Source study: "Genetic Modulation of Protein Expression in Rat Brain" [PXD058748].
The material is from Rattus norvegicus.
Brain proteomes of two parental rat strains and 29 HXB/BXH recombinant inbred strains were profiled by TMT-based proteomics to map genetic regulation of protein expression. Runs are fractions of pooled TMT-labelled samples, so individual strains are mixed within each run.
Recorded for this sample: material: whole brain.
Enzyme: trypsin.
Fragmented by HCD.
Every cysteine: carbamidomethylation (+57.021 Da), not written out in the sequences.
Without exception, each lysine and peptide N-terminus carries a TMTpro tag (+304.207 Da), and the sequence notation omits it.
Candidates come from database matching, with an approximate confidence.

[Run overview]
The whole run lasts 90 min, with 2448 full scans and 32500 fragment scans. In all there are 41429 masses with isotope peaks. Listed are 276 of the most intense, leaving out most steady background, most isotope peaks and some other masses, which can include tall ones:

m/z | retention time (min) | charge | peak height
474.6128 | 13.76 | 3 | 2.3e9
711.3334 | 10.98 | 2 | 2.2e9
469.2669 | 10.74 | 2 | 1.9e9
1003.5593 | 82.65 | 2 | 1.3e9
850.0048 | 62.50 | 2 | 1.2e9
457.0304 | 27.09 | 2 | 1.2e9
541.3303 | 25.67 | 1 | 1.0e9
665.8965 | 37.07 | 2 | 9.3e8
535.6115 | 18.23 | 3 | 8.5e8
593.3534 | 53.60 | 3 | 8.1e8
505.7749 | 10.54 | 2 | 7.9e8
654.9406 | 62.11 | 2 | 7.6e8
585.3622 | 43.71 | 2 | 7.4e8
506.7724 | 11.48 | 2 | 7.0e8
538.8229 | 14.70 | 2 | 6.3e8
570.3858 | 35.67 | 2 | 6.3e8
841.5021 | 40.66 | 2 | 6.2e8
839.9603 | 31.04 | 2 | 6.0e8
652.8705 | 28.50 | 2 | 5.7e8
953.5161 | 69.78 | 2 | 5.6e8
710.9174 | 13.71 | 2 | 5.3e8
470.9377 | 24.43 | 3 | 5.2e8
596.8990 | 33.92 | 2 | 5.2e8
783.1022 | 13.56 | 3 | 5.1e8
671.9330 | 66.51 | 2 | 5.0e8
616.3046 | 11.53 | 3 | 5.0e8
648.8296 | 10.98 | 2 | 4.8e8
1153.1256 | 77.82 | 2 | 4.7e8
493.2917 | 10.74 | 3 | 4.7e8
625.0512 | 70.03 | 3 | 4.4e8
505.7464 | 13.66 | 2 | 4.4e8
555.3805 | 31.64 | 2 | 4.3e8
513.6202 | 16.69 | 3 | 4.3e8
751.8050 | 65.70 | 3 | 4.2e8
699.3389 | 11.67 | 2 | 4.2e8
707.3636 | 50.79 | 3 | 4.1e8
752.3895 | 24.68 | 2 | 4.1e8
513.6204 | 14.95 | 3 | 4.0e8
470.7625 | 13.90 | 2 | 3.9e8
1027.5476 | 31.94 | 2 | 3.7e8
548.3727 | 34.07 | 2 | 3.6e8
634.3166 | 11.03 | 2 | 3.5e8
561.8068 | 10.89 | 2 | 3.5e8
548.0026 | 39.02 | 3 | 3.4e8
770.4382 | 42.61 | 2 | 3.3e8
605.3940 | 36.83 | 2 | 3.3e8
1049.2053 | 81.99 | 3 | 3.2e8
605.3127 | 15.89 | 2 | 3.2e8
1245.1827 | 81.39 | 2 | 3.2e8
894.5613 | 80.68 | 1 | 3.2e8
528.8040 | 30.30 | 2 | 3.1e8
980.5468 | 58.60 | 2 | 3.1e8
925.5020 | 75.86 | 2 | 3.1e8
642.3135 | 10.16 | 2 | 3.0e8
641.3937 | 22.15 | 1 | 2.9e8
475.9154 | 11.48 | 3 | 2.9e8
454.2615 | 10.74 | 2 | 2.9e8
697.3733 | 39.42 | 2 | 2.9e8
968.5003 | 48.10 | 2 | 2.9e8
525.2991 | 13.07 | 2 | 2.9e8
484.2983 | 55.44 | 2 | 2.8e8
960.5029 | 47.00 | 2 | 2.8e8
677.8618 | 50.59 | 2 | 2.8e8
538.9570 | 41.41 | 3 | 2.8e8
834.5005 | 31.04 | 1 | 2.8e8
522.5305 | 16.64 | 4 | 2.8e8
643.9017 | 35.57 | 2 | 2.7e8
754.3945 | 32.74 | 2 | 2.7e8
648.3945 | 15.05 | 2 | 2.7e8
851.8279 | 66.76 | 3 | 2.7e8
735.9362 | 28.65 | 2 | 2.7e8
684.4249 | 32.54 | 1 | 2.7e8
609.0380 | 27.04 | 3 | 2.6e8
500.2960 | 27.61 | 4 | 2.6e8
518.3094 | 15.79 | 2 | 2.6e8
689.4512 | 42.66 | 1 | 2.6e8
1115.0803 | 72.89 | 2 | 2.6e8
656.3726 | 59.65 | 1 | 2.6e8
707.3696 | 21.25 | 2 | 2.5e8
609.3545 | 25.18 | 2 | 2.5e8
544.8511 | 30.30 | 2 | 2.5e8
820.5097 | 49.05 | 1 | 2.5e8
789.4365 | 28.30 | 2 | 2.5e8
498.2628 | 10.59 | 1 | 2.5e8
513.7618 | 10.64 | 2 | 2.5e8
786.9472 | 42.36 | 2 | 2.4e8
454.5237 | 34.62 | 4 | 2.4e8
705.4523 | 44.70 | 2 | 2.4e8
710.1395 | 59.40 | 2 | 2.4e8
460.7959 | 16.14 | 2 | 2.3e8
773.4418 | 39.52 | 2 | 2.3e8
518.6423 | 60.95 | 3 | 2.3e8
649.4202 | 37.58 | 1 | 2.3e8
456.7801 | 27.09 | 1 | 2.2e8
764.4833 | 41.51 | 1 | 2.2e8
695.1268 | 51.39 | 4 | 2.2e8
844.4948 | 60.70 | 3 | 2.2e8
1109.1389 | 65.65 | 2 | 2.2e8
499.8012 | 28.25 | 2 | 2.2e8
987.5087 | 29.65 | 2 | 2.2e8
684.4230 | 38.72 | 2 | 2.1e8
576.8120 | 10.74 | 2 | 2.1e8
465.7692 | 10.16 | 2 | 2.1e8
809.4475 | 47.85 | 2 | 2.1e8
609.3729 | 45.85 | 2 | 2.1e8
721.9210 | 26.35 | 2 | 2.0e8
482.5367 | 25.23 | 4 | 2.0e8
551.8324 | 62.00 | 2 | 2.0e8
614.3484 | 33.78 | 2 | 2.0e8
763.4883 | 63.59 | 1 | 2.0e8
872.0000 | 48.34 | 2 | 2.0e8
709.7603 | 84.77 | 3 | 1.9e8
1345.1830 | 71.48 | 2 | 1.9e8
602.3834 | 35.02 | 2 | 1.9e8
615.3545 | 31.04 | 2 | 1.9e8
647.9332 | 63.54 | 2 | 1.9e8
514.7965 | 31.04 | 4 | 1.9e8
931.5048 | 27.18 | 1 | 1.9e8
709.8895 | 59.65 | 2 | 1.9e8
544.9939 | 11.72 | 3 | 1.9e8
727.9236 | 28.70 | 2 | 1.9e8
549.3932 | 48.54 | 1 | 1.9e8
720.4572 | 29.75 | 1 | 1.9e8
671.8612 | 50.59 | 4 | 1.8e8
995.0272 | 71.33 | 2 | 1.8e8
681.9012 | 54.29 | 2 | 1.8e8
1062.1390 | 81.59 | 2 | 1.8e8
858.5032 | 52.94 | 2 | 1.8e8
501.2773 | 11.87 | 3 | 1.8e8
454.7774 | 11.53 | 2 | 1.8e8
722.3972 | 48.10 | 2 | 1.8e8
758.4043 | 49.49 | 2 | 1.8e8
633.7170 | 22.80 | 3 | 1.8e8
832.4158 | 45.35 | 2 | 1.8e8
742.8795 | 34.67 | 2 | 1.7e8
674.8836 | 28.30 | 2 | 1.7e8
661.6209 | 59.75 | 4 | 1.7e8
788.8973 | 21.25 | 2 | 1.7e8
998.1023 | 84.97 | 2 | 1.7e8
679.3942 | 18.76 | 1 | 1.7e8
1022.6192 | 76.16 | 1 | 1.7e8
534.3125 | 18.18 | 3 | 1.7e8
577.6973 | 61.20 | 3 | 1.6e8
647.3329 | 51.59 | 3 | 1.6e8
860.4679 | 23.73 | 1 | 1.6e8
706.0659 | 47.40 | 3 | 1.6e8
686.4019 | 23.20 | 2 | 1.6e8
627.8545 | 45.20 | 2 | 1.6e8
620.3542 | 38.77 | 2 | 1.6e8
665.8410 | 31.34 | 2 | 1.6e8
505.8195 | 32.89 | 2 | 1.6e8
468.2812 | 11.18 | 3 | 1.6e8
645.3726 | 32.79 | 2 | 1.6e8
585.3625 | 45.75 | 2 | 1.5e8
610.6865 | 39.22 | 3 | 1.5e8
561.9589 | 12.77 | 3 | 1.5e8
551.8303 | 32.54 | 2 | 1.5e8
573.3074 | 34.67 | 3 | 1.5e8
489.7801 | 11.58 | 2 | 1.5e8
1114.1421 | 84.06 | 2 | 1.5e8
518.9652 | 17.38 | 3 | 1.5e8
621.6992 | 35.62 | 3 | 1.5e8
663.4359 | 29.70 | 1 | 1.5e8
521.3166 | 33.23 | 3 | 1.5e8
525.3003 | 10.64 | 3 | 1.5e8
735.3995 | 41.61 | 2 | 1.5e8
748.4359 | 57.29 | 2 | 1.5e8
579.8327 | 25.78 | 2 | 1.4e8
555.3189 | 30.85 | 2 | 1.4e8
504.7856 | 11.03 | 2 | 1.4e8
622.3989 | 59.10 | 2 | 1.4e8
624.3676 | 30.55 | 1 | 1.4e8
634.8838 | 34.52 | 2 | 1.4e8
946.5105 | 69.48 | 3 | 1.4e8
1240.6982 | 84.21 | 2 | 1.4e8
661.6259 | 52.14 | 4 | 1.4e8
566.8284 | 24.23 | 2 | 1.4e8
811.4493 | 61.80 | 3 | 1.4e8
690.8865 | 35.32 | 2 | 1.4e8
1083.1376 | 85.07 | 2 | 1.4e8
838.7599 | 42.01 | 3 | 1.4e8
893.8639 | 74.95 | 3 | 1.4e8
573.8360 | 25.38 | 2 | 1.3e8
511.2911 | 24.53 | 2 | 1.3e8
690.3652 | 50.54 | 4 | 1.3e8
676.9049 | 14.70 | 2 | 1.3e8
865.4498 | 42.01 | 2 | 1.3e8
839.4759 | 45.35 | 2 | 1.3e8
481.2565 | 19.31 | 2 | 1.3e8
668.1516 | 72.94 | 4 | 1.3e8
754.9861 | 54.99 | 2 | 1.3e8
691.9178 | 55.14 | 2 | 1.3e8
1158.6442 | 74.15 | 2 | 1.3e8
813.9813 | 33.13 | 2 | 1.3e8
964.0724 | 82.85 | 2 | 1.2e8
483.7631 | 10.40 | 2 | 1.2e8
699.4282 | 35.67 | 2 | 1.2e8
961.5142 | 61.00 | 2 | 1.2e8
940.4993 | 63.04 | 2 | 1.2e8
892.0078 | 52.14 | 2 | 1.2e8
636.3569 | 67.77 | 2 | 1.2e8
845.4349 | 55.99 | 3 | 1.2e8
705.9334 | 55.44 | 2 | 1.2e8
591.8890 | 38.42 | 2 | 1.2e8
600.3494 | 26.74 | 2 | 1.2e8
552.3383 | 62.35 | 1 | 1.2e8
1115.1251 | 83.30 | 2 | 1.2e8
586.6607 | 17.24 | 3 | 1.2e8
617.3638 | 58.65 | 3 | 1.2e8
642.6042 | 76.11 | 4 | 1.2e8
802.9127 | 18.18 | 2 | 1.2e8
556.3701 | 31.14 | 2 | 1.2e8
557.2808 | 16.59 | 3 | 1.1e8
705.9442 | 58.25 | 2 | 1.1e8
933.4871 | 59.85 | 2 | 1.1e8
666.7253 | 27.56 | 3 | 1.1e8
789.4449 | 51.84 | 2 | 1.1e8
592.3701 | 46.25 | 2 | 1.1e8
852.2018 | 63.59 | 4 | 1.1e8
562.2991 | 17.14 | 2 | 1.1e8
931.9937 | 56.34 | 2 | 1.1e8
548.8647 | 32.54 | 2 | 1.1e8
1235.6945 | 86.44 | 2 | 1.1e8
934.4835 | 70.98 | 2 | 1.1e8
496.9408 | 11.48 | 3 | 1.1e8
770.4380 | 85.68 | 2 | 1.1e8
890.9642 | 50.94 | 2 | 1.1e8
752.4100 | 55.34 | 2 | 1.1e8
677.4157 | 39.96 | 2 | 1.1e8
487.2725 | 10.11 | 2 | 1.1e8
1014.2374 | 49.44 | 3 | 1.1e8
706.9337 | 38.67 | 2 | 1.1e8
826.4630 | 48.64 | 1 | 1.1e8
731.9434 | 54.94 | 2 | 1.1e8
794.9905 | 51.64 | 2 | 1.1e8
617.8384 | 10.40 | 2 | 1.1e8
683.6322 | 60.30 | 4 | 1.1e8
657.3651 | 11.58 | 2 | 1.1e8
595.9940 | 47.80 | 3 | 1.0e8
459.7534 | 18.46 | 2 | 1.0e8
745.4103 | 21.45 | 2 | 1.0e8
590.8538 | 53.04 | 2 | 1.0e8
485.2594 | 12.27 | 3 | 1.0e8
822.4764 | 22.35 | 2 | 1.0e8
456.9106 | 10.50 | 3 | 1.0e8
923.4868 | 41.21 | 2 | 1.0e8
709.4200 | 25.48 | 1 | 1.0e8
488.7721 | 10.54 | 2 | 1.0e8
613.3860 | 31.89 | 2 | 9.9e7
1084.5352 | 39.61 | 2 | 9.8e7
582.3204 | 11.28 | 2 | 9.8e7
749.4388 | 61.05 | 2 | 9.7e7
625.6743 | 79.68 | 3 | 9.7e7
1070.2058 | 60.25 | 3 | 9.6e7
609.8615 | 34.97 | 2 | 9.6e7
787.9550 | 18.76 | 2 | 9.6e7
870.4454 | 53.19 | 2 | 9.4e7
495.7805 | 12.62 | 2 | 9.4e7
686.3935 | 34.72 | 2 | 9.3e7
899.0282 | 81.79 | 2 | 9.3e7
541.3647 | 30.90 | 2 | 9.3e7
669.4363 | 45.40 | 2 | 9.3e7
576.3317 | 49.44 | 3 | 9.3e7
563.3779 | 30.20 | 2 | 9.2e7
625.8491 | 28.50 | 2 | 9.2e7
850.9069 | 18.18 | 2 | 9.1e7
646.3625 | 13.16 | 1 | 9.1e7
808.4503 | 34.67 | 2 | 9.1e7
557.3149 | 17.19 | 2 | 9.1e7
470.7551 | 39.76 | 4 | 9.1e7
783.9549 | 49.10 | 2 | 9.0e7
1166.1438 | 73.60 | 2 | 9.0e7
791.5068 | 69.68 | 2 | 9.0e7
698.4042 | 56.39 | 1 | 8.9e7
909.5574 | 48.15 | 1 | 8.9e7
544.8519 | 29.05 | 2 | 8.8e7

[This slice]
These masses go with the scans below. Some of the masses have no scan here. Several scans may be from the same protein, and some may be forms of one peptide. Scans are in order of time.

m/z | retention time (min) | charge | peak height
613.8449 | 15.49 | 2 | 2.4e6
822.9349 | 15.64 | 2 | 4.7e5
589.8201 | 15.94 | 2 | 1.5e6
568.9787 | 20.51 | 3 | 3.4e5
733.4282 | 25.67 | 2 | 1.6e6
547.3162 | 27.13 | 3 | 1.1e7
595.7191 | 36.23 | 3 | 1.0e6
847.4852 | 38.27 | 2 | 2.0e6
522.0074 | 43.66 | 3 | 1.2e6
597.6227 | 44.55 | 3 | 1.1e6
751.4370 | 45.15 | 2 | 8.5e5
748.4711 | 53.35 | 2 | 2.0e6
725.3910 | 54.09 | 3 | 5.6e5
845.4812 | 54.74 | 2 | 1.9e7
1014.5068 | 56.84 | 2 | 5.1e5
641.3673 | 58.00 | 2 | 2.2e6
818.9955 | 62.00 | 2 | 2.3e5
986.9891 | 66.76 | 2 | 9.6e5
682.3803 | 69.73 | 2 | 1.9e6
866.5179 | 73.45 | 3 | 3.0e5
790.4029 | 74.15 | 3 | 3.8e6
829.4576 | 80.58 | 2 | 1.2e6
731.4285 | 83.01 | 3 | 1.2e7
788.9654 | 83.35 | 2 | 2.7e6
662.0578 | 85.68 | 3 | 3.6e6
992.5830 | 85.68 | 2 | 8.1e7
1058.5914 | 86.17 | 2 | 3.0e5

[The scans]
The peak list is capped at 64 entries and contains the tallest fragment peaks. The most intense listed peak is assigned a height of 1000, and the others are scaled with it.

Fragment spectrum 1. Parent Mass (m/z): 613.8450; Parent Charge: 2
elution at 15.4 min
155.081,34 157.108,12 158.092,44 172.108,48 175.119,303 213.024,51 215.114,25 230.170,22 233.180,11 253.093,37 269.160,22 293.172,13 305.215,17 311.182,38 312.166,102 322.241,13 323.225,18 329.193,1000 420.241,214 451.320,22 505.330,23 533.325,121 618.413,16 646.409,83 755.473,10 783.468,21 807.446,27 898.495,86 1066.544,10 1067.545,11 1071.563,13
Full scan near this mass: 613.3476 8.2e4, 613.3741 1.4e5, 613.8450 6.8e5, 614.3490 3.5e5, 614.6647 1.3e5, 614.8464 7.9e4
Best match: DIIHDPGR (high, 99%)
Peaks accounted for:
155.081 → int. PG
157.108 → y1-H2O
158.092 → y1-NH3
175.119 → y1
215.114 → y2-NH3
253.093 → int. HD
305.215 → tag ion
311.182 → y3-H2O
312.166 → y3-NH3
329.193 → y3
420.241 → b1
505.330 → a2
533.325 → b2
618.413 → a3
646.409 → b3
755.473 → a4
783.468 → b4
807.446 → y7
898.495 → b5

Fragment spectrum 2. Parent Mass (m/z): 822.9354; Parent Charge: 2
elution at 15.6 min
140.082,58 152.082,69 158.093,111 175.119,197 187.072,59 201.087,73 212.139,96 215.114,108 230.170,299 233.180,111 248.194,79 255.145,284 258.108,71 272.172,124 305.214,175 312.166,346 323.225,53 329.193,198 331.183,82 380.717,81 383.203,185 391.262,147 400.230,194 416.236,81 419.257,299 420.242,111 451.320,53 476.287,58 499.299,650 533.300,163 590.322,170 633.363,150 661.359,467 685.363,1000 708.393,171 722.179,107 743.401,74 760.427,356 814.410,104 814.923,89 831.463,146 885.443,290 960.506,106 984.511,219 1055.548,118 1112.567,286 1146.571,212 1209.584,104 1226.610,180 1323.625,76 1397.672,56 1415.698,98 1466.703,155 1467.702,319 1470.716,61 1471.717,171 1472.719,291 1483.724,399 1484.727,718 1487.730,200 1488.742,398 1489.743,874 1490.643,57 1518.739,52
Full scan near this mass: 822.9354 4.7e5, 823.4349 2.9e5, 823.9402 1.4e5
Best match: NNGAVAEGEVAGPR (high, 99%)
Peaks accounted for:
158.093 → y1-NH3
175.119 → y1
187.072 → int. EG
201.087 → int. AE
255.145 → y2-NH3
258.108 → int. AEG
272.172 → y2
305.214 → tag ion
312.166 → y3-NH3
329.193 → y3
383.203 → y4-NH3
391.262 → a1
400.230 → y4
419.257 → b1
499.299 → y5
533.300 → b2
590.322 → b3
633.363 → a4
661.359 → b4
685.363 → y7
743.401 → b5-NH3
760.427 → b5
814.410 → y8
831.463 → b6
885.443 → y9
960.506 → b7
984.511 → y10
1055.548 → y11
1112.567 → y12
1146.571 → b9
1209.584 → y13-NH3
1226.610 → y13

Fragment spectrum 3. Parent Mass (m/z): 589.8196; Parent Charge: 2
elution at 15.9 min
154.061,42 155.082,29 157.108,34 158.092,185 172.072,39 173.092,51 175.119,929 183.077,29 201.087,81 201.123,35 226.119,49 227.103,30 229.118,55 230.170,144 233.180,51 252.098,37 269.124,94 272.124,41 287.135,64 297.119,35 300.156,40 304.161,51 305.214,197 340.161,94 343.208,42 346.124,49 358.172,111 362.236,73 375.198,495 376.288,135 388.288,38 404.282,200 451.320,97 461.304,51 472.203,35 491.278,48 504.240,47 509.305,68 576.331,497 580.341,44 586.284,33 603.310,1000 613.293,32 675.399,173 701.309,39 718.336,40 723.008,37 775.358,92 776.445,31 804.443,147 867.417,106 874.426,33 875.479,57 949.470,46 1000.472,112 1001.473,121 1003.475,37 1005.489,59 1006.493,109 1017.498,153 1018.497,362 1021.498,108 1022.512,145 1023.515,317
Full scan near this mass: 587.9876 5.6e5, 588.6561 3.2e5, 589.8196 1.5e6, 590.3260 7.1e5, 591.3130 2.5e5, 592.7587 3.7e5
Best match: VGDVEAER (high, 99%)
Peaks accounted for:
157.108 → y1-H2O
158.092 → y1-NH3
173.092 → int. EA-CO
175.119 → y1
183.077 → int. EA-H2O
201.087 → int. EA
201.123 → int. VE-CO
229.118 → int. VE
272.124 → int. GDV
287.135 → y2-NH3
300.156 → int. VEA
304.161 → y2
305.214 → tag ion
358.172 → y3-NH3
375.198 → y3
376.288 → a1
404.282 → b1
461.304 → b2
504.240 → y4
576.331 → b3
586.284 → y5-NH3
603.310 → y5
675.399 → b4
701.309 → y6-NH3
718.336 → y6
775.358 → y7
776.445 → a5
804.443 → b5
875.479 → b6

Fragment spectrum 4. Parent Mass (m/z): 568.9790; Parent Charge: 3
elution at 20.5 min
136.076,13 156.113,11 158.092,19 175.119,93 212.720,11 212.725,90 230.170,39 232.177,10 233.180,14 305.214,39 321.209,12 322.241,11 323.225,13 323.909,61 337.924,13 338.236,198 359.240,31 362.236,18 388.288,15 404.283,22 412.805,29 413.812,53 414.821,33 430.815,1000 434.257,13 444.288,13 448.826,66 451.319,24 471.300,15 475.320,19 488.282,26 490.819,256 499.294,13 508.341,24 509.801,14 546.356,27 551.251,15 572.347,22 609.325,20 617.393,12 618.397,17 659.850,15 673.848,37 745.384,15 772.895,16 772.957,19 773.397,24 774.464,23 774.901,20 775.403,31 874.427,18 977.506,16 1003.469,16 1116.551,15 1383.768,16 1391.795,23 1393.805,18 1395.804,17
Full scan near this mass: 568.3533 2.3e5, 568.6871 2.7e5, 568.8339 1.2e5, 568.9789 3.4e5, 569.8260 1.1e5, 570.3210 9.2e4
Best match: RQLEEQEEALR (fairly high, 90%)
Peaks accounted for:
158.092 → y1-NH3
175.119 → y1
305.214 → tag ion
359.240 → y3
488.282 → y4
572.347 → b2-NH3
609.325 → b7²⁺
673.848 → b8²⁺
745.384 → y6
874.427 → y7
1003.469 → y8
1116.551 → y9

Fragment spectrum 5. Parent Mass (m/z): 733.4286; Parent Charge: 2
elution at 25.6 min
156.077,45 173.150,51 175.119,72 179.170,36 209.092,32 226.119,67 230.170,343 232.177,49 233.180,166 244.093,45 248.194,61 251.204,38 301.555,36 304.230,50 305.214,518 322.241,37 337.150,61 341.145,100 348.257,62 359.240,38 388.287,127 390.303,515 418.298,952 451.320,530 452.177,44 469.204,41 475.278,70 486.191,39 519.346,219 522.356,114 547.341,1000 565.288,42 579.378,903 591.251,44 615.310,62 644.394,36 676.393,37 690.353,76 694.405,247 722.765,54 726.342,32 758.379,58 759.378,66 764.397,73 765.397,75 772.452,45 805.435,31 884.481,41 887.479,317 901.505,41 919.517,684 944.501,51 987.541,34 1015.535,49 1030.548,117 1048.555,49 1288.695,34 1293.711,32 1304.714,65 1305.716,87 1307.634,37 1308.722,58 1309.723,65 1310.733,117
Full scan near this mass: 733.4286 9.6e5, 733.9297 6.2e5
Best match: LEPQDGAK (high, 99%)
Peaks accounted for:
226.119 → int. PQ
244.093 → int. QD
305.214 → tag ion
341.145 → int. PQD
390.303 → a1
418.298 → b1
451.320 → y1
469.204 → int. PQDGA
519.346 → a2
522.356 → y2
547.341 → b2
579.378 → y3
644.394 → b3
676.393 → y4-H2O
694.405 → y4
772.452 → b4
805.435 → y5-NH3
887.479 → b5
901.505 → y6-H2O
919.517 → y6
944.501 → b6
987.541 → a7
1015.535 → b7
1030.548 → y7-H2O
1048.555 → y7

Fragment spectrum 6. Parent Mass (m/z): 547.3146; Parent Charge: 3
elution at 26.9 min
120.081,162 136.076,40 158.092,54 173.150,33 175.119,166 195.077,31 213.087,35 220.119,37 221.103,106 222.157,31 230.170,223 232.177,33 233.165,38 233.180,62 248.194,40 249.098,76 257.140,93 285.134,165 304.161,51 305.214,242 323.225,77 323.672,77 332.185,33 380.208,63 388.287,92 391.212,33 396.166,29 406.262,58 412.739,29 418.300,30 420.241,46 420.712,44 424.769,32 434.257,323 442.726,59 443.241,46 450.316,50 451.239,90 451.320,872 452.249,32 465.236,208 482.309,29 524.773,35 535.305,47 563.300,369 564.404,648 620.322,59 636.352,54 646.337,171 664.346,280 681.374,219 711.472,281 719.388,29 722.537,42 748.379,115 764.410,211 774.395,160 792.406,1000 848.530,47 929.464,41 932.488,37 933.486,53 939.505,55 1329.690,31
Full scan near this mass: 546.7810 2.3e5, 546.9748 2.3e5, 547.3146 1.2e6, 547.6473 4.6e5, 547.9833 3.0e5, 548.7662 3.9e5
Best match: EETQHFIK (high, 99%)
Peaks accounted for:
120.081 → imm F
257.140 → int. HF-CO
285.134 → int. HF
305.214 → tag ion
406.262 → a1
424.769 → y4²⁺
434.257 → b1
451.320 → y1
465.236 → b5²⁺
535.305 → a2
563.300 → b2
564.404 → y2
636.352 → a3
646.337 → b3-H2O
664.346 → b3
711.472 → y3
764.410 → a4
774.395 → b4-H2O
792.406 → b4
848.530 → y4
929.464 → b5

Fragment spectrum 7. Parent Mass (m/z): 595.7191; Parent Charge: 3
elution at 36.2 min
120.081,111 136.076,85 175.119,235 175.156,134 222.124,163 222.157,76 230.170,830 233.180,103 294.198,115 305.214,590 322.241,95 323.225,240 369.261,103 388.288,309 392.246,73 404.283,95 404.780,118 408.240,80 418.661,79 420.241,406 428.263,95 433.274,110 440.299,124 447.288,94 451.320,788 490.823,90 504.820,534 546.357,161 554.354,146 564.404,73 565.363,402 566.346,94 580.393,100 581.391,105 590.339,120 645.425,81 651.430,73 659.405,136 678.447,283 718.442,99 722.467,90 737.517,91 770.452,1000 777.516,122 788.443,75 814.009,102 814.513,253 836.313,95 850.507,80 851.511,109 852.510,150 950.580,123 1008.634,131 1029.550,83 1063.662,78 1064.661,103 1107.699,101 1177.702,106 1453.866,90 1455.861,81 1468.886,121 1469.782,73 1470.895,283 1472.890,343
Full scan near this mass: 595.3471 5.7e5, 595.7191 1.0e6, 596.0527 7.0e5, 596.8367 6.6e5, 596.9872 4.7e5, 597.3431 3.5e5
Best match: KAAEVLNK (high, 99%)
Peaks accounted for:
305.214 → tag ion
369.261 → b1²⁺
404.780 → b2²⁺
440.299 → b3²⁺
451.320 → y1
504.820 → b4²⁺
554.354 → b5²⁺
565.363 → y2
659.405 → b7-NH3²⁺
678.447 → y3
737.517 → b1
777.516 → y4
1008.634 → b4
1107.699 → b5

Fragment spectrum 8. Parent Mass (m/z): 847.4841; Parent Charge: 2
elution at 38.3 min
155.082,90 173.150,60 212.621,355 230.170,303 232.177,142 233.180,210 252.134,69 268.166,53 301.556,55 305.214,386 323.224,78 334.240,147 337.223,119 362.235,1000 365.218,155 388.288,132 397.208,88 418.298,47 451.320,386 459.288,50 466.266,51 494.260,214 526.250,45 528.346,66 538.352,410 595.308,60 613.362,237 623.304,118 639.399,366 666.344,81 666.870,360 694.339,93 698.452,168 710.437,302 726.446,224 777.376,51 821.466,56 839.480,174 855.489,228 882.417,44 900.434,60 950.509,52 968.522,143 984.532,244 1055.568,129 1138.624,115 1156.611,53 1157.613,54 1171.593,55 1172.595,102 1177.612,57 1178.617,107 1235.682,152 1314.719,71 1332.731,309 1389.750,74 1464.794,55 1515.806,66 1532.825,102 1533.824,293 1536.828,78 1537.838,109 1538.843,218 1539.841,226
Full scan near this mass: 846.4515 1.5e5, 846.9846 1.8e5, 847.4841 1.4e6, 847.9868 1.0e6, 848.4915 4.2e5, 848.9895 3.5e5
Best match: GPPGLEEATSK (high, 99%)
Peaks accounted for:
155.082 → int. PG
252.134 → int. PPG
268.166 → int. PGL
305.214 → tag ion
334.240 → a1
362.235 → b1
365.218 → int. PPGL
397.208 → int. PGLE
451.320 → y1
459.288 → b2
494.260 → int. PPGLE
526.250 → int. PGLEE
528.346 → a3
538.352 → y2
613.362 → b4
623.304 → int. PPGLEE
639.399 → y3
666.870 → y10²⁺
698.452 → a5
710.437 → y4
726.446 → b5
821.466 → y5-H2O
839.480 → y5
855.489 → b6
950.509 → y6-H2O
968.522 → y6
984.532 → b7
1055.568 → b8
1138.624 → y8
1156.611 → b9
1157.613 → b9 isotope
1235.682 → y9
1314.719 → y10-H2O
1332.731 → y10

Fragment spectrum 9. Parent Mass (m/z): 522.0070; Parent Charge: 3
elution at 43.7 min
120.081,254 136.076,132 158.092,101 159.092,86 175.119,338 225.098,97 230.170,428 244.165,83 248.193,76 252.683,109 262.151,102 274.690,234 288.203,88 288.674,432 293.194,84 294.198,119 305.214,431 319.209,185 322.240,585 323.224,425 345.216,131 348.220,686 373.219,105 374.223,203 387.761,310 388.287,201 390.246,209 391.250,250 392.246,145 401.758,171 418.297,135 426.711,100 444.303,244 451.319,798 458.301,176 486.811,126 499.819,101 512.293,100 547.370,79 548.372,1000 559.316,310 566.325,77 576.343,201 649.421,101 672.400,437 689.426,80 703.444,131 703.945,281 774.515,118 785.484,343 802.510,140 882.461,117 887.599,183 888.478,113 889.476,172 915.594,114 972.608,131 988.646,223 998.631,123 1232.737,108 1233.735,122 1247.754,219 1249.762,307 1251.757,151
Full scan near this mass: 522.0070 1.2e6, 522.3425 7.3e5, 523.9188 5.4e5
Best match: RDLLLTPK (low, 50%) / RDLILTPK (low, 50%)
I/L variants: identical fragment masses.
Peaks accounted for (first sequence):
274.690 → y2²⁺
288.674 → b2²⁺
305.214 → tag ion
345.216 → b3²⁺
401.758 → b4²⁺
451.319 → y1
458.301 → b5²⁺
499.819 → b6-H2O²⁺
548.372 → y2
559.316 → b2-NH3
576.343 → b2
649.421 → y3
672.400 → b3-NH3
689.426 → b3
774.515 → a4
785.484 → b4-NH3
802.510 → b4
887.599 → a5
915.594 → b5
998.631 → b6-H2O

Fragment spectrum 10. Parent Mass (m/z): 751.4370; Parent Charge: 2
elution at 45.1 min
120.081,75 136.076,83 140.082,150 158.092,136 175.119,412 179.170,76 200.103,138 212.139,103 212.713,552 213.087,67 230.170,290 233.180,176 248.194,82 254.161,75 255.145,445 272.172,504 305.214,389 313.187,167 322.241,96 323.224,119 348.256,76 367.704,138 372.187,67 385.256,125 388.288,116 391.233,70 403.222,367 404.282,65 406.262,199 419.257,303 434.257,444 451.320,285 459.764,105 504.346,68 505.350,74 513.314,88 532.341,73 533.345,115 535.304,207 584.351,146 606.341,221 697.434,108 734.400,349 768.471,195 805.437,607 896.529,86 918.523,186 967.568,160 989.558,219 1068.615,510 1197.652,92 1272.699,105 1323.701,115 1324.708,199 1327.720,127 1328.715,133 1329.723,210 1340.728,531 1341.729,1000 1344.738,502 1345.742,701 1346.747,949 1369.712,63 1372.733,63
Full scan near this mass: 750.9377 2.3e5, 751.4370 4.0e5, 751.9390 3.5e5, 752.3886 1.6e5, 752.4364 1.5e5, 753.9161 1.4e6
Best match: ETAQALAQLPR (high, 99%)
Peaks accounted for:
158.092 → y1-NH3
175.119 → y1
254.161 → y2-H2O
255.145 → y2-NH3
272.172 → y2
305.214 → tag ion
313.187 → int. QAL
372.187 → int. TAQA
385.256 → y3
406.262 → a1
434.257 → b1
513.314 → y4
535.304 → b2
584.351 → y5
606.341 → b3
697.434 → y6
734.400 → b4
768.471 → y7
805.437 → b5
896.529 → y8
918.523 → b6
967.568 → y9
989.558 → b7
1068.615 → y10

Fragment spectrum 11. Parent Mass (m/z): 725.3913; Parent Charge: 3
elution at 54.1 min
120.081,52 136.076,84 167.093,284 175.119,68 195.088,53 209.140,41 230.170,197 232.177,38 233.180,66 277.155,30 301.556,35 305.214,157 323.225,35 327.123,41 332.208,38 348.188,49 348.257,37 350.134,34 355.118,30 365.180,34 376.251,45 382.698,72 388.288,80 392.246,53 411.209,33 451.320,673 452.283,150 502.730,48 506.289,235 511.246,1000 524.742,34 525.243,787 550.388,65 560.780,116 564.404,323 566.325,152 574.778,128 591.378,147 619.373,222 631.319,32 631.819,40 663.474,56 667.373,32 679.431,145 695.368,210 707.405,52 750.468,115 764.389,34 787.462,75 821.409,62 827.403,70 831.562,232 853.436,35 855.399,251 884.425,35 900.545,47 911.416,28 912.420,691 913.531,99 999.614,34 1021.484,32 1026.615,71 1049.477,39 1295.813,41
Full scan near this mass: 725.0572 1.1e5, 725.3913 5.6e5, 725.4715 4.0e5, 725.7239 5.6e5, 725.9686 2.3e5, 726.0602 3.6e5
Best match: FNECGHVLYADIK (high, 99%)
Peaks accounted for:
120.081 → imm F
136.076 → imm Y
167.093 → int. GH-CO
195.088 → int. GH
277.155 → int. LY
305.214 → tag ion
350.134 → int. YAD
355.118 → int. CGH
451.320 → y1
452.283 → b1
525.243 → b6²⁺
564.404 → y2
566.325 → b2
574.778 → b7²⁺
631.319 → b8²⁺
631.819 → b8²⁺ isotope
667.373 → a3
679.431 → y3
695.368 → b3
750.468 → y4
827.403 → a4
855.399 → b4
884.425 → a5
912.420 → b5
913.531 → y5
1021.484 → a6
1026.615 → y6
1049.477 → b6

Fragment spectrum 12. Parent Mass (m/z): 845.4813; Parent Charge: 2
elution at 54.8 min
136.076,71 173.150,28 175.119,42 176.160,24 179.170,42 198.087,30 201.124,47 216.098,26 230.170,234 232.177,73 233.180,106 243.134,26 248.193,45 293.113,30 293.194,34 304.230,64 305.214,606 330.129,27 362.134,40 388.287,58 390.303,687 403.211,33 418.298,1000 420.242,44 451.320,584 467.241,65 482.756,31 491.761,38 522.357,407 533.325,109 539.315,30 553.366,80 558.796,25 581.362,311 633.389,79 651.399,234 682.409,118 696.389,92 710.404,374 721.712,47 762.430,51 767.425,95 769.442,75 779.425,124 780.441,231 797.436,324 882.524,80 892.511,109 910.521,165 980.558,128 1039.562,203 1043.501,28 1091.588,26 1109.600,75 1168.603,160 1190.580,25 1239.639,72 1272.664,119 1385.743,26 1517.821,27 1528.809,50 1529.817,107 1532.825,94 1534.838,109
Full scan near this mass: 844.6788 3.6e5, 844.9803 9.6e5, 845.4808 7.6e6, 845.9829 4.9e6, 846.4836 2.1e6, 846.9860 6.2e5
Best match: IYESIEEAK (high, 99%)
Peaks accounted for:
136.076 → imm Y
201.124 → int. SI
243.134 → int. IE
293.113 → int. YE
305.214 → tag ion
330.129 → int. EEA
390.303 → a1
418.298 → b1
451.320 → y1
522.357 → y2
553.366 → a2
581.362 → b2
633.389 → y3-H2O
651.399 → y3
682.409 → a3
710.404 → b3
762.430 → y4-H2O
769.442 → a4
779.425 → b4-H2O
780.441 → y4
797.436 → b4
882.524 → a5
892.511 → b5-H2O
910.521 → b5
980.558 → y6
1039.562 → b6
1091.588 → y7-H2O
1109.600 → y7
1168.603 → b7
1239.639 → b8
1272.664 → y8

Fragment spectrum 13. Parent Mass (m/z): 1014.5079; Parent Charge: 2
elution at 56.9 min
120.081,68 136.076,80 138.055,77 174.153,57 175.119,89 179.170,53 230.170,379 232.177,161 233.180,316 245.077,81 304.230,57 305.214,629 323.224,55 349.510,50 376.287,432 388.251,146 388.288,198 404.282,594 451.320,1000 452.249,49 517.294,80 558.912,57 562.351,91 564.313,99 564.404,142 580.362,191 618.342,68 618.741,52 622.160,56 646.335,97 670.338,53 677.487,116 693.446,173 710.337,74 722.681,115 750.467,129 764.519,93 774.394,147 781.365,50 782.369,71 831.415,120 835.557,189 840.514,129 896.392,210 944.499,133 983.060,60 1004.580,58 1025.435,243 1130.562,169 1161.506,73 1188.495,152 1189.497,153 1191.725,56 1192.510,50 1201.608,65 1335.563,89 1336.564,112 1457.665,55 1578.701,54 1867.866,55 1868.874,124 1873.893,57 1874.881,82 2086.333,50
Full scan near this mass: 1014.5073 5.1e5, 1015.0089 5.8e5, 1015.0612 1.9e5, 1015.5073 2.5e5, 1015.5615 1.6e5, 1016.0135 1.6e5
Best match: VCGCDEYFLEK (high, 99%)
Peaks accounted for:
120.081 → imm F
136.076 → imm Y
305.214 → tag ion
376.287 → a1
404.282 → b1
451.320 → y1
562.351 → y2-H2O
564.313 → b2
580.362 → y2
693.446 → y3
781.365 → b4
840.514 → y4
896.392 → b5
1025.435 → b6
1188.495 → b7
1189.497 → b7 isotope
1335.563 → b8
1336.564 → b8 isotope

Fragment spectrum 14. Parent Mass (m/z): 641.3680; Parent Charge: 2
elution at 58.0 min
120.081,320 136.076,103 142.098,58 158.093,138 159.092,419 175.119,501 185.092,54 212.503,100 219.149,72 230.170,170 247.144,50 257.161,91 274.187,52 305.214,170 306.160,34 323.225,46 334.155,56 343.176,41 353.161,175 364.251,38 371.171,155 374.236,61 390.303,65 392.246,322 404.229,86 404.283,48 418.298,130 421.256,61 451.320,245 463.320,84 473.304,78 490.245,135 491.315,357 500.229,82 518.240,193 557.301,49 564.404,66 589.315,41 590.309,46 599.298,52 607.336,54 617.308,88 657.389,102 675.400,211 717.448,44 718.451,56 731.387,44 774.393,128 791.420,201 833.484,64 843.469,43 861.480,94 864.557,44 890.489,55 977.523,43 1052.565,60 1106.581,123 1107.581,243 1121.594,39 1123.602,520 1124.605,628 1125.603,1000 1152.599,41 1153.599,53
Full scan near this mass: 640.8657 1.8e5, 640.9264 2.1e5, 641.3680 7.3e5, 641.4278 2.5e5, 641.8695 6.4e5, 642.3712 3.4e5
Best match: SVPSWFVR (high, 99%)
Peaks accounted for:
120.081 → imm F
158.093 → y1-NH3
159.092 → imm W
175.119 → y1
257.161 → y2-NH3
274.187 → y2
305.214 → tag ion
353.161 → int. PSW-H2O
364.251 → a1
371.171 → int. PSW
392.246 → b1
404.229 → y3-NH3
421.256 → y3
463.320 → a2
473.304 → b2-H2O
491.315 → b2
518.240 → int. PSWF
590.309 → y4-NH3
607.336 → y4
617.308 → int. PSWFV
657.389 → b4-H2O
675.400 → b4
774.393 → y6-NH3
791.420 → y6
833.484 → a5
843.469 → b5-H2O
861.480 → b5
890.489 → y7

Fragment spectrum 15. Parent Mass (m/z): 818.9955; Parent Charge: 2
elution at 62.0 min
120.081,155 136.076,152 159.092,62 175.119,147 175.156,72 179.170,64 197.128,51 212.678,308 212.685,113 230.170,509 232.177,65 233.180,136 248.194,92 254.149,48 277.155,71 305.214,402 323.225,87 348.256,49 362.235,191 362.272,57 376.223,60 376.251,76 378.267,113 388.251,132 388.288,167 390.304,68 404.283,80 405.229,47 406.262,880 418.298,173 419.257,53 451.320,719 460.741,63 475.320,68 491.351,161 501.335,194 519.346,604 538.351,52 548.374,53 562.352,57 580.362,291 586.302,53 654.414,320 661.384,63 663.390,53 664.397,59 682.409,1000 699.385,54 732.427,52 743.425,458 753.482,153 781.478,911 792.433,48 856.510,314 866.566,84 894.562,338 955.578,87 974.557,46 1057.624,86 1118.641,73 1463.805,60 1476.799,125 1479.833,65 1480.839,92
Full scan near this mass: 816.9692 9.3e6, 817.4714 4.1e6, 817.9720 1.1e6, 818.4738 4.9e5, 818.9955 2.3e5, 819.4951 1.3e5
Best match: TLYVIYEK (high, 99%)
Peaks accounted for:
136.076 → imm Y
277.155 → int. LY
305.214 → tag ion
376.223 → int. LYV
378.267 → a1
406.262 → b1
451.320 → y1
491.351 → a2
501.335 → b2-H2O
519.346 → b2
562.352 → y2-H2O
580.362 → y2
654.414 → a3
664.397 → b3-H2O
682.409 → b3
743.425 → y3
753.482 → a4
781.478 → b4
856.510 → y4
866.566 → a5
894.562 → b5
955.578 → y5
1057.624 → b6
1118.641 → y6

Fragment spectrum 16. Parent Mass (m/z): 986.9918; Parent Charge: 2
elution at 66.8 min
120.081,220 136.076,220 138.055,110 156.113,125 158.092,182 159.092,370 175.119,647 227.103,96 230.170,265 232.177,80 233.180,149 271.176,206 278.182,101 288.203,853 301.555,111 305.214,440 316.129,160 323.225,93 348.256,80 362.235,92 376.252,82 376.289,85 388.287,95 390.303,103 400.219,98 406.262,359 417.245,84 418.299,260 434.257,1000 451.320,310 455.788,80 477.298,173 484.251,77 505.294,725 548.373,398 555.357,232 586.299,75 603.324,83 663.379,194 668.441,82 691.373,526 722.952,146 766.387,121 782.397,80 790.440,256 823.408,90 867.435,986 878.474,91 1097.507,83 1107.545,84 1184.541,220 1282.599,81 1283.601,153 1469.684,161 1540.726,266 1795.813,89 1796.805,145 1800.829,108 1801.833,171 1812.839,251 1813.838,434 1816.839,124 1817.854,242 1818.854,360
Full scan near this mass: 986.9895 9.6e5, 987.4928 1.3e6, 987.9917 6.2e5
Best match: EAWVSNDTYWELR (high, 99%)
Peaks accounted for:
136.076 → imm Y
158.092 → y1-NH3
159.092 → imm W
175.119 → y1
271.176 → y2-NH3
288.203 → y2
305.214 → tag ion
316.129 → int. WE
400.219 → y3-NH3
406.262 → a1
417.245 → y3
434.257 → b1
477.298 → a2
505.294 → b2
586.299 → y4-NH3
603.324 → y4
663.379 → a3
691.373 → b3
766.387 → y5
790.440 → b4
867.435 → y6
1282.599 → y10

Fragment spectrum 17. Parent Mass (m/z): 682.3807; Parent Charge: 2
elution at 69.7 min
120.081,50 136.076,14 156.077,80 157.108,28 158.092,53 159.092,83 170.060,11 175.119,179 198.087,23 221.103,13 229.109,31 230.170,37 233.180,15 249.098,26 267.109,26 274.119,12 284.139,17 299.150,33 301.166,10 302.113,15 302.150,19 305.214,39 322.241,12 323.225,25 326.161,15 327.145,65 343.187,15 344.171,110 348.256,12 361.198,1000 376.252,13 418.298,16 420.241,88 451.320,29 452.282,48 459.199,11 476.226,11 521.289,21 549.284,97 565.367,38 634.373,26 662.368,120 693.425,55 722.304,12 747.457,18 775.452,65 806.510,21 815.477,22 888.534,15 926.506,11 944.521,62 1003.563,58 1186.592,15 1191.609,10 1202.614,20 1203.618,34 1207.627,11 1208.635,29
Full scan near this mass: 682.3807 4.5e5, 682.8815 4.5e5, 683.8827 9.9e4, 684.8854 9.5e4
Best match: DELLLDWR (high, 99%)
Peaks accounted for:
157.108 → y1-H2O
158.092 → y1-NH3
159.092 → imm W
175.119 → y1
274.119 → int. DW-CO
302.113 → int. DW
305.214 → tag ion
343.187 → y5-NH3²⁺
344.171 → y2-NH3
361.198 → y2
420.241 → b1
459.199 → y3-NH3
476.226 → y3
521.289 → a2
549.284 → b2
634.373 → a3
662.368 → b3
747.457 → a4
775.452 → b4
815.477 → y6
888.534 → b5
926.506 → y7-H2O
944.521 → y7
1003.563 → b6

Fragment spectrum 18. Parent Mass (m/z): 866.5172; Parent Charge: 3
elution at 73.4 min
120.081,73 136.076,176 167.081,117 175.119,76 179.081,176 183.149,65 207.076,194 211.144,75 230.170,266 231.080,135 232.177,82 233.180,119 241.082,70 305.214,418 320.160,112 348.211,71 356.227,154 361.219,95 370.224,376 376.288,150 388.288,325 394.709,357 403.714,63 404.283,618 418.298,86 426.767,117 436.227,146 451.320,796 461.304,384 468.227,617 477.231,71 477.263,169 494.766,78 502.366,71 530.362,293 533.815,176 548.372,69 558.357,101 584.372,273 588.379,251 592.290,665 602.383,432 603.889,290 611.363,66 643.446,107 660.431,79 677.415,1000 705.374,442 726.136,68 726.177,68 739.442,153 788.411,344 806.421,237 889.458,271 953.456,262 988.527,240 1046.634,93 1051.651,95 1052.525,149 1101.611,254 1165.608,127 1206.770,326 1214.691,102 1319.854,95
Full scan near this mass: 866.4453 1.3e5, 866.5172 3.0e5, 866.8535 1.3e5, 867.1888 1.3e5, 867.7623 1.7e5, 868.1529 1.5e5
Best match: GDDITM(ox)VLILPKPEK (high, 99%)
Peaks accounted for:
305.214 → tag ion
451.320 → y1
477.263 → b2
592.290 → b3
603.889 → y5²⁺
643.446 → int. LPK
660.431 → y6²⁺
677.415 → y3
705.374 → b4
788.411 → b5-H2O
806.421 → b5
889.458 → b6-CH4SO
953.456 → b6
988.527 → b7-CH4SO
1052.525 → b7
1101.611 → b8-CH4SO
1165.608 → b8
1206.770 → y5
1214.691 → b9-CH4SO
1319.854 → y6

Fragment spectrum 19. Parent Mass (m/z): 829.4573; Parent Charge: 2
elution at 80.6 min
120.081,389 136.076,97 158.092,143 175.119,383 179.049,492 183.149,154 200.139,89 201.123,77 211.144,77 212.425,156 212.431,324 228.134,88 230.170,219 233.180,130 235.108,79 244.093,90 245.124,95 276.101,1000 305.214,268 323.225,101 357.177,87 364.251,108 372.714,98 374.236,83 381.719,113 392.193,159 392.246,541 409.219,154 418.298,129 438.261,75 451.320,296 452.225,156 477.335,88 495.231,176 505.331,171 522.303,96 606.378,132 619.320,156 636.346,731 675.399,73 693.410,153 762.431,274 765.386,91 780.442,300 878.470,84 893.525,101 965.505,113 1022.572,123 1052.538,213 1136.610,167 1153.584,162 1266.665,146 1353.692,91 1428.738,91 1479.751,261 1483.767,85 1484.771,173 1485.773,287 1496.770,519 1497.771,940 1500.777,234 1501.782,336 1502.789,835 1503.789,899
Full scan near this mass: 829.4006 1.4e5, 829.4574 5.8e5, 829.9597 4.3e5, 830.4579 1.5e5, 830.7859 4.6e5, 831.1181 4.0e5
Best match: SLTSSLENIFSR (high, 99%)
Peaks accounted for:
120.081 → imm F
158.092 → y1-NH3
175.119 → y1
245.124 → y2-NH3
305.214 → tag ion
357.177 → int. LEN
364.251 → a1
392.193 → y3-NH3
392.246 → b1
409.219 → y3
477.335 → a2
505.331 → b2
522.303 → y4
606.378 → b3
619.320 → y5-NH3
636.346 → y5
675.399 → b4-H2O
693.410 → b4
762.431 → b5-H2O
765.386 → y6
780.442 → b5
878.470 → y7
893.525 → b6
965.505 → y8
1022.572 → b7
1052.538 → y9
1136.610 → b8
1153.584 → y10
1266.665 → y11

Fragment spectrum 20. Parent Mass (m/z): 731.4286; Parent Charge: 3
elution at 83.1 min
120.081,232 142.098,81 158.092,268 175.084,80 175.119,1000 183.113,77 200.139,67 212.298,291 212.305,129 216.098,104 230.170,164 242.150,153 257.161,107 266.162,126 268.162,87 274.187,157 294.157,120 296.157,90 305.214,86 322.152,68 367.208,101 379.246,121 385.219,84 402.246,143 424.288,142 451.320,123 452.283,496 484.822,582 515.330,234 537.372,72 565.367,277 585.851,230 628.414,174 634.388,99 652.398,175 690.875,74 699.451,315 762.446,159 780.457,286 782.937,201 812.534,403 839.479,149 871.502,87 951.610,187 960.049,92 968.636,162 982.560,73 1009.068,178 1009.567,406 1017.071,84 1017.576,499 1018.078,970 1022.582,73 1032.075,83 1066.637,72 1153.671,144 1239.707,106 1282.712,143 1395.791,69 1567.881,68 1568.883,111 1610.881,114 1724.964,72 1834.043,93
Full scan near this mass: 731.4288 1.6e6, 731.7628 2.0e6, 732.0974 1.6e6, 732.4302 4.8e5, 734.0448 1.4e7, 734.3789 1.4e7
Best match: FLSQIESDRLALLQVR (high, 99%)
Peaks accounted for:
120.081 → imm F
158.092 → y1-NH3
175.119 → y1
216.098 → int. SQ
242.150 → int. QI
257.161 → y2-NH3
274.187 → y2
305.214 → tag ion
385.219 → y3-NH3
402.246 → y3
424.288 → a1
452.283 → b1
484.822 → y8²⁺
515.330 → y4
537.372 → a2
565.367 → b2
585.851 → y10²⁺
628.414 → y5
634.388 → b3-H2O
652.398 → b3
690.875 → b9²⁺
699.451 → y6
762.446 → b4-H2O
780.457 → b4
782.937 → b11²⁺
812.534 → y7
839.479 → b12²⁺
951.610 → y8-NH3
960.049 → b14²⁺
968.636 → y8
1022.582 → b6
1066.637 → y9-NH3
1153.671 → y10-NH3
1282.712 → y11-NH3
1395.791 → y12-NH3
1610.881 → y14-NH3

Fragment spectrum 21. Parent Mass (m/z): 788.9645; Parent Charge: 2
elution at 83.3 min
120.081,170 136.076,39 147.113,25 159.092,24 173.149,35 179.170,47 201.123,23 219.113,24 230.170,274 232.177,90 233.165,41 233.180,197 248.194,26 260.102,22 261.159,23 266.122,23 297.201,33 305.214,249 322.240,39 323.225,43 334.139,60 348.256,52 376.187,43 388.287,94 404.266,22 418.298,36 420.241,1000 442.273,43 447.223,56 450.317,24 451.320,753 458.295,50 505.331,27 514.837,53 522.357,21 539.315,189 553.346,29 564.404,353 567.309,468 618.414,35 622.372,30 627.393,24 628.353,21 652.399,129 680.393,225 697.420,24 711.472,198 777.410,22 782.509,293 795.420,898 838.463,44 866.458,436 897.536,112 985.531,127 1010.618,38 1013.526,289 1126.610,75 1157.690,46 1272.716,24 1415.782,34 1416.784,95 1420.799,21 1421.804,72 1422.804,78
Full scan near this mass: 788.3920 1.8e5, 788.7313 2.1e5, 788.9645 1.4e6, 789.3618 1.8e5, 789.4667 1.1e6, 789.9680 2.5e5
Best match: DFIDAFLK (high, 99%)
Peaks accounted for:
120.081 → imm F
219.113 → int. AF
233.165 → int. FI-CO
261.159 → int. FI
305.214 → tag ion
334.139 → int. DAF
376.187 → int. FID
420.241 → b1
447.223 → int. FIDA
451.320 → y1
539.315 → a2
564.404 → y2
567.309 → b2
652.399 → a3
680.393 → b3
711.472 → y3
777.410 → b4-H2O
782.509 → y4
795.420 → b4
838.463 → a5
866.458 → b5
897.536 → y5
985.531 → a6
1010.618 → y6
1013.526 → b6
1126.610 → b7
1157.690 → y7

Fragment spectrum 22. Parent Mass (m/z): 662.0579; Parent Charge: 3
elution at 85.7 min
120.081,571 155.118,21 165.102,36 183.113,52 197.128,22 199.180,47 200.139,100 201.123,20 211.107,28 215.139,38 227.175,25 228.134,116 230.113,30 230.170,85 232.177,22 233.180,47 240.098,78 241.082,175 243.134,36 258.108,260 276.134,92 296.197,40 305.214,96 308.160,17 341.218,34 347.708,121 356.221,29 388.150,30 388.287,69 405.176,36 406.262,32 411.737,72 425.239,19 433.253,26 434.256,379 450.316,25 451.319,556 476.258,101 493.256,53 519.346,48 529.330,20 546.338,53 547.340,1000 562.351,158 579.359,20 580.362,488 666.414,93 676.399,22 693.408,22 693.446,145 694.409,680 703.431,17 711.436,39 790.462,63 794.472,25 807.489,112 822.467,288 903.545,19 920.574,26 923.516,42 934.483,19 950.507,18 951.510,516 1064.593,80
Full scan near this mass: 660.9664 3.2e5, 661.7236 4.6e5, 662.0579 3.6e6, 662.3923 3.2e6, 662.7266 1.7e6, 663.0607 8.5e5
Best match: ELFQELLNLEK (high, 99%)
Peaks accounted for:
120.081 → imm F
199.180 → int. LL-CO
200.139 → int. LN-CO
215.139 → int. EL-CO
227.175 → int. LL
228.134 → int. LN
230.113 → int. QE-CO
240.098 → int. QE-H2O
243.134 → int. EL
258.108 → int. QE
276.134 → int. FQ
305.214 → tag ion
341.218 → int. LLN
405.176 → int. FQE
406.262 → a1
434.256 → b1
451.319 → y1
519.346 → a2
529.330 → b2-H2O
547.340 → b2
562.351 → y2-H2O
580.362 → y2
666.414 → a3
676.399 → b3-H2O
693.446 → y3
694.409 → b3
790.462 → y4-NH3
794.472 → a4
807.489 → y4
822.467 → b4
903.545 → y5-NH3
920.574 → y5
923.516 → a5
934.483 → b5-NH3
951.510 → b5
1064.593 → b6

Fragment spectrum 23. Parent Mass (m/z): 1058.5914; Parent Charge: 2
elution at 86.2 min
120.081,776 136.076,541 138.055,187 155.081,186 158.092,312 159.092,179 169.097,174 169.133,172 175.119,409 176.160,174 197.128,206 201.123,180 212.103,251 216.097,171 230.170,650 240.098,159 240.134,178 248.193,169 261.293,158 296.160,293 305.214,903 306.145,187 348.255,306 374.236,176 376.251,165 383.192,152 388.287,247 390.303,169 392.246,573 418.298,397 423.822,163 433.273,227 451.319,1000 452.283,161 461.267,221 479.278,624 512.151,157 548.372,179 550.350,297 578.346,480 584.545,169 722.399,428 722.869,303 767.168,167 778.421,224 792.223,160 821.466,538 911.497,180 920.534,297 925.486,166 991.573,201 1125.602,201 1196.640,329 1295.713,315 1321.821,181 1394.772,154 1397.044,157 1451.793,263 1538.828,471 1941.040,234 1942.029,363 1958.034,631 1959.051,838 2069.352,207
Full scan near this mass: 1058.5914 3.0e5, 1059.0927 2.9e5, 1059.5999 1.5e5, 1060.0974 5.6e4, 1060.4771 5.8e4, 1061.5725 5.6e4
Best match: SSVSGVVATVFGATGFLGR (high, 99%)
Peaks accounted for:
120.081 → imm F
158.092 → y1-NH3
175.119 → y1
305.214 → tag ion
306.145 → int. TGF
392.246 → b1
461.267 → b2-H2O
479.278 → b2
550.350 → a3
578.346 → b3
722.399 → b5
778.421 → y8
821.466 → b6
920.534 → b7
925.486 → y9
991.573 → b8
1125.602 → y11
1196.640 → y12
1295.713 → y13
1394.772 → y14
1451.793 → y15
1538.828 → y16

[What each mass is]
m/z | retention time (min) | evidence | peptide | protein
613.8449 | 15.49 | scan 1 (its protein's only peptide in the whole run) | DIIHDPGR | Rpl8 (rests on one peptide)
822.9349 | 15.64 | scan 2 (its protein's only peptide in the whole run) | NNGAVAEGEVAGPR | Lingo2 (rests on one peptide)
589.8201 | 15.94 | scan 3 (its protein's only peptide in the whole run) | VGDVEAER | Cobll1 (rests on one peptide)
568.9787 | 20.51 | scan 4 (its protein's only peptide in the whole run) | RQLEEQEEALR | Dido1 (rests on one peptide)
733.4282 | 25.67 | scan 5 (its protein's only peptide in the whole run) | LEPQDGAK | Ermp1 (rests on one peptide)
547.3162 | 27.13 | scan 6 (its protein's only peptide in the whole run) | EETQHFIK | Tepsin (rests on one peptide)
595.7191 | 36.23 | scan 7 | KAAEVLNK | Hnrnpm
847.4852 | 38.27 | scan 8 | GPPGLEEATSK | Usp19
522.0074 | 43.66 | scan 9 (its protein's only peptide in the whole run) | RDLLLTPK (I or L uncertain) | Myo1e (rests on one peptide)
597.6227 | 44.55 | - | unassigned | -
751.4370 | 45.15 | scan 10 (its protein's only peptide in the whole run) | ETAQALAQLPR | Ext2 (rests on one peptide)
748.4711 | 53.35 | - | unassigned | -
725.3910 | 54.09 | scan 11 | FNECGHVLYADIK | Hnrnpm
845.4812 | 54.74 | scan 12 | IYESIEEAK | Rock2
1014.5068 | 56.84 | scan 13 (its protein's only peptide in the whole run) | VCGCDEYFLEK | Pik3ca (rests on one peptide)
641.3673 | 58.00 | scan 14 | SVPSWFVR | Iars1
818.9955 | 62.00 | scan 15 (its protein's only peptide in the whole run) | TLYVIYEK | Irgm (rests on one peptide)
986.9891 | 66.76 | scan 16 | EAWVSNDTYWELR | Osbpl6
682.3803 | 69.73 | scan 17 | DELLLDWR | Usp19
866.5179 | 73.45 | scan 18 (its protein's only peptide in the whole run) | GDDITM(ox)VLILPKPEK | Antithrombin-III (A6ID68) (rests on one peptide)
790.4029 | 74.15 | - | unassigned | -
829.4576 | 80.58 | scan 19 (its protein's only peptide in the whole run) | SLTSSLENIFSR | Tbc1d4 (rests on one peptide)
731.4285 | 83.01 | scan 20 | FLSQIESDRLALLQVR | Hk1
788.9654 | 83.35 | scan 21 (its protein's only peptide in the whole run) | DFIDAFLK | Cyp2j3 (or a close relative) (rests on one peptide)
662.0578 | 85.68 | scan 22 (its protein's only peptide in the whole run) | ELFQELLNLEK | Diras2 (rests on one peptide)
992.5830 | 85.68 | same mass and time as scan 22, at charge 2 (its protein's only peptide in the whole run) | ELFQELLNLEK | Diras2 (rests on one peptide)
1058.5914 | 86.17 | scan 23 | SSVSGVVATVFGATGFLGR | Ndufa9

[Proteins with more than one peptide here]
- Scans 7 and 11: 2 peptides of Heterogeneous nuclear ribonucleoprotein M (Hnrnpm, Q62826). These scans cover residues 126-133 and 633-645 of its 690 residues.
- Scans 8 and 17: 2 peptides of Ubiquitin carboxyl-terminal hydrolase 19 (Usp19, Q6J1Y9). These scans cover residues 13-23 and 52-59 of its 1357 residues.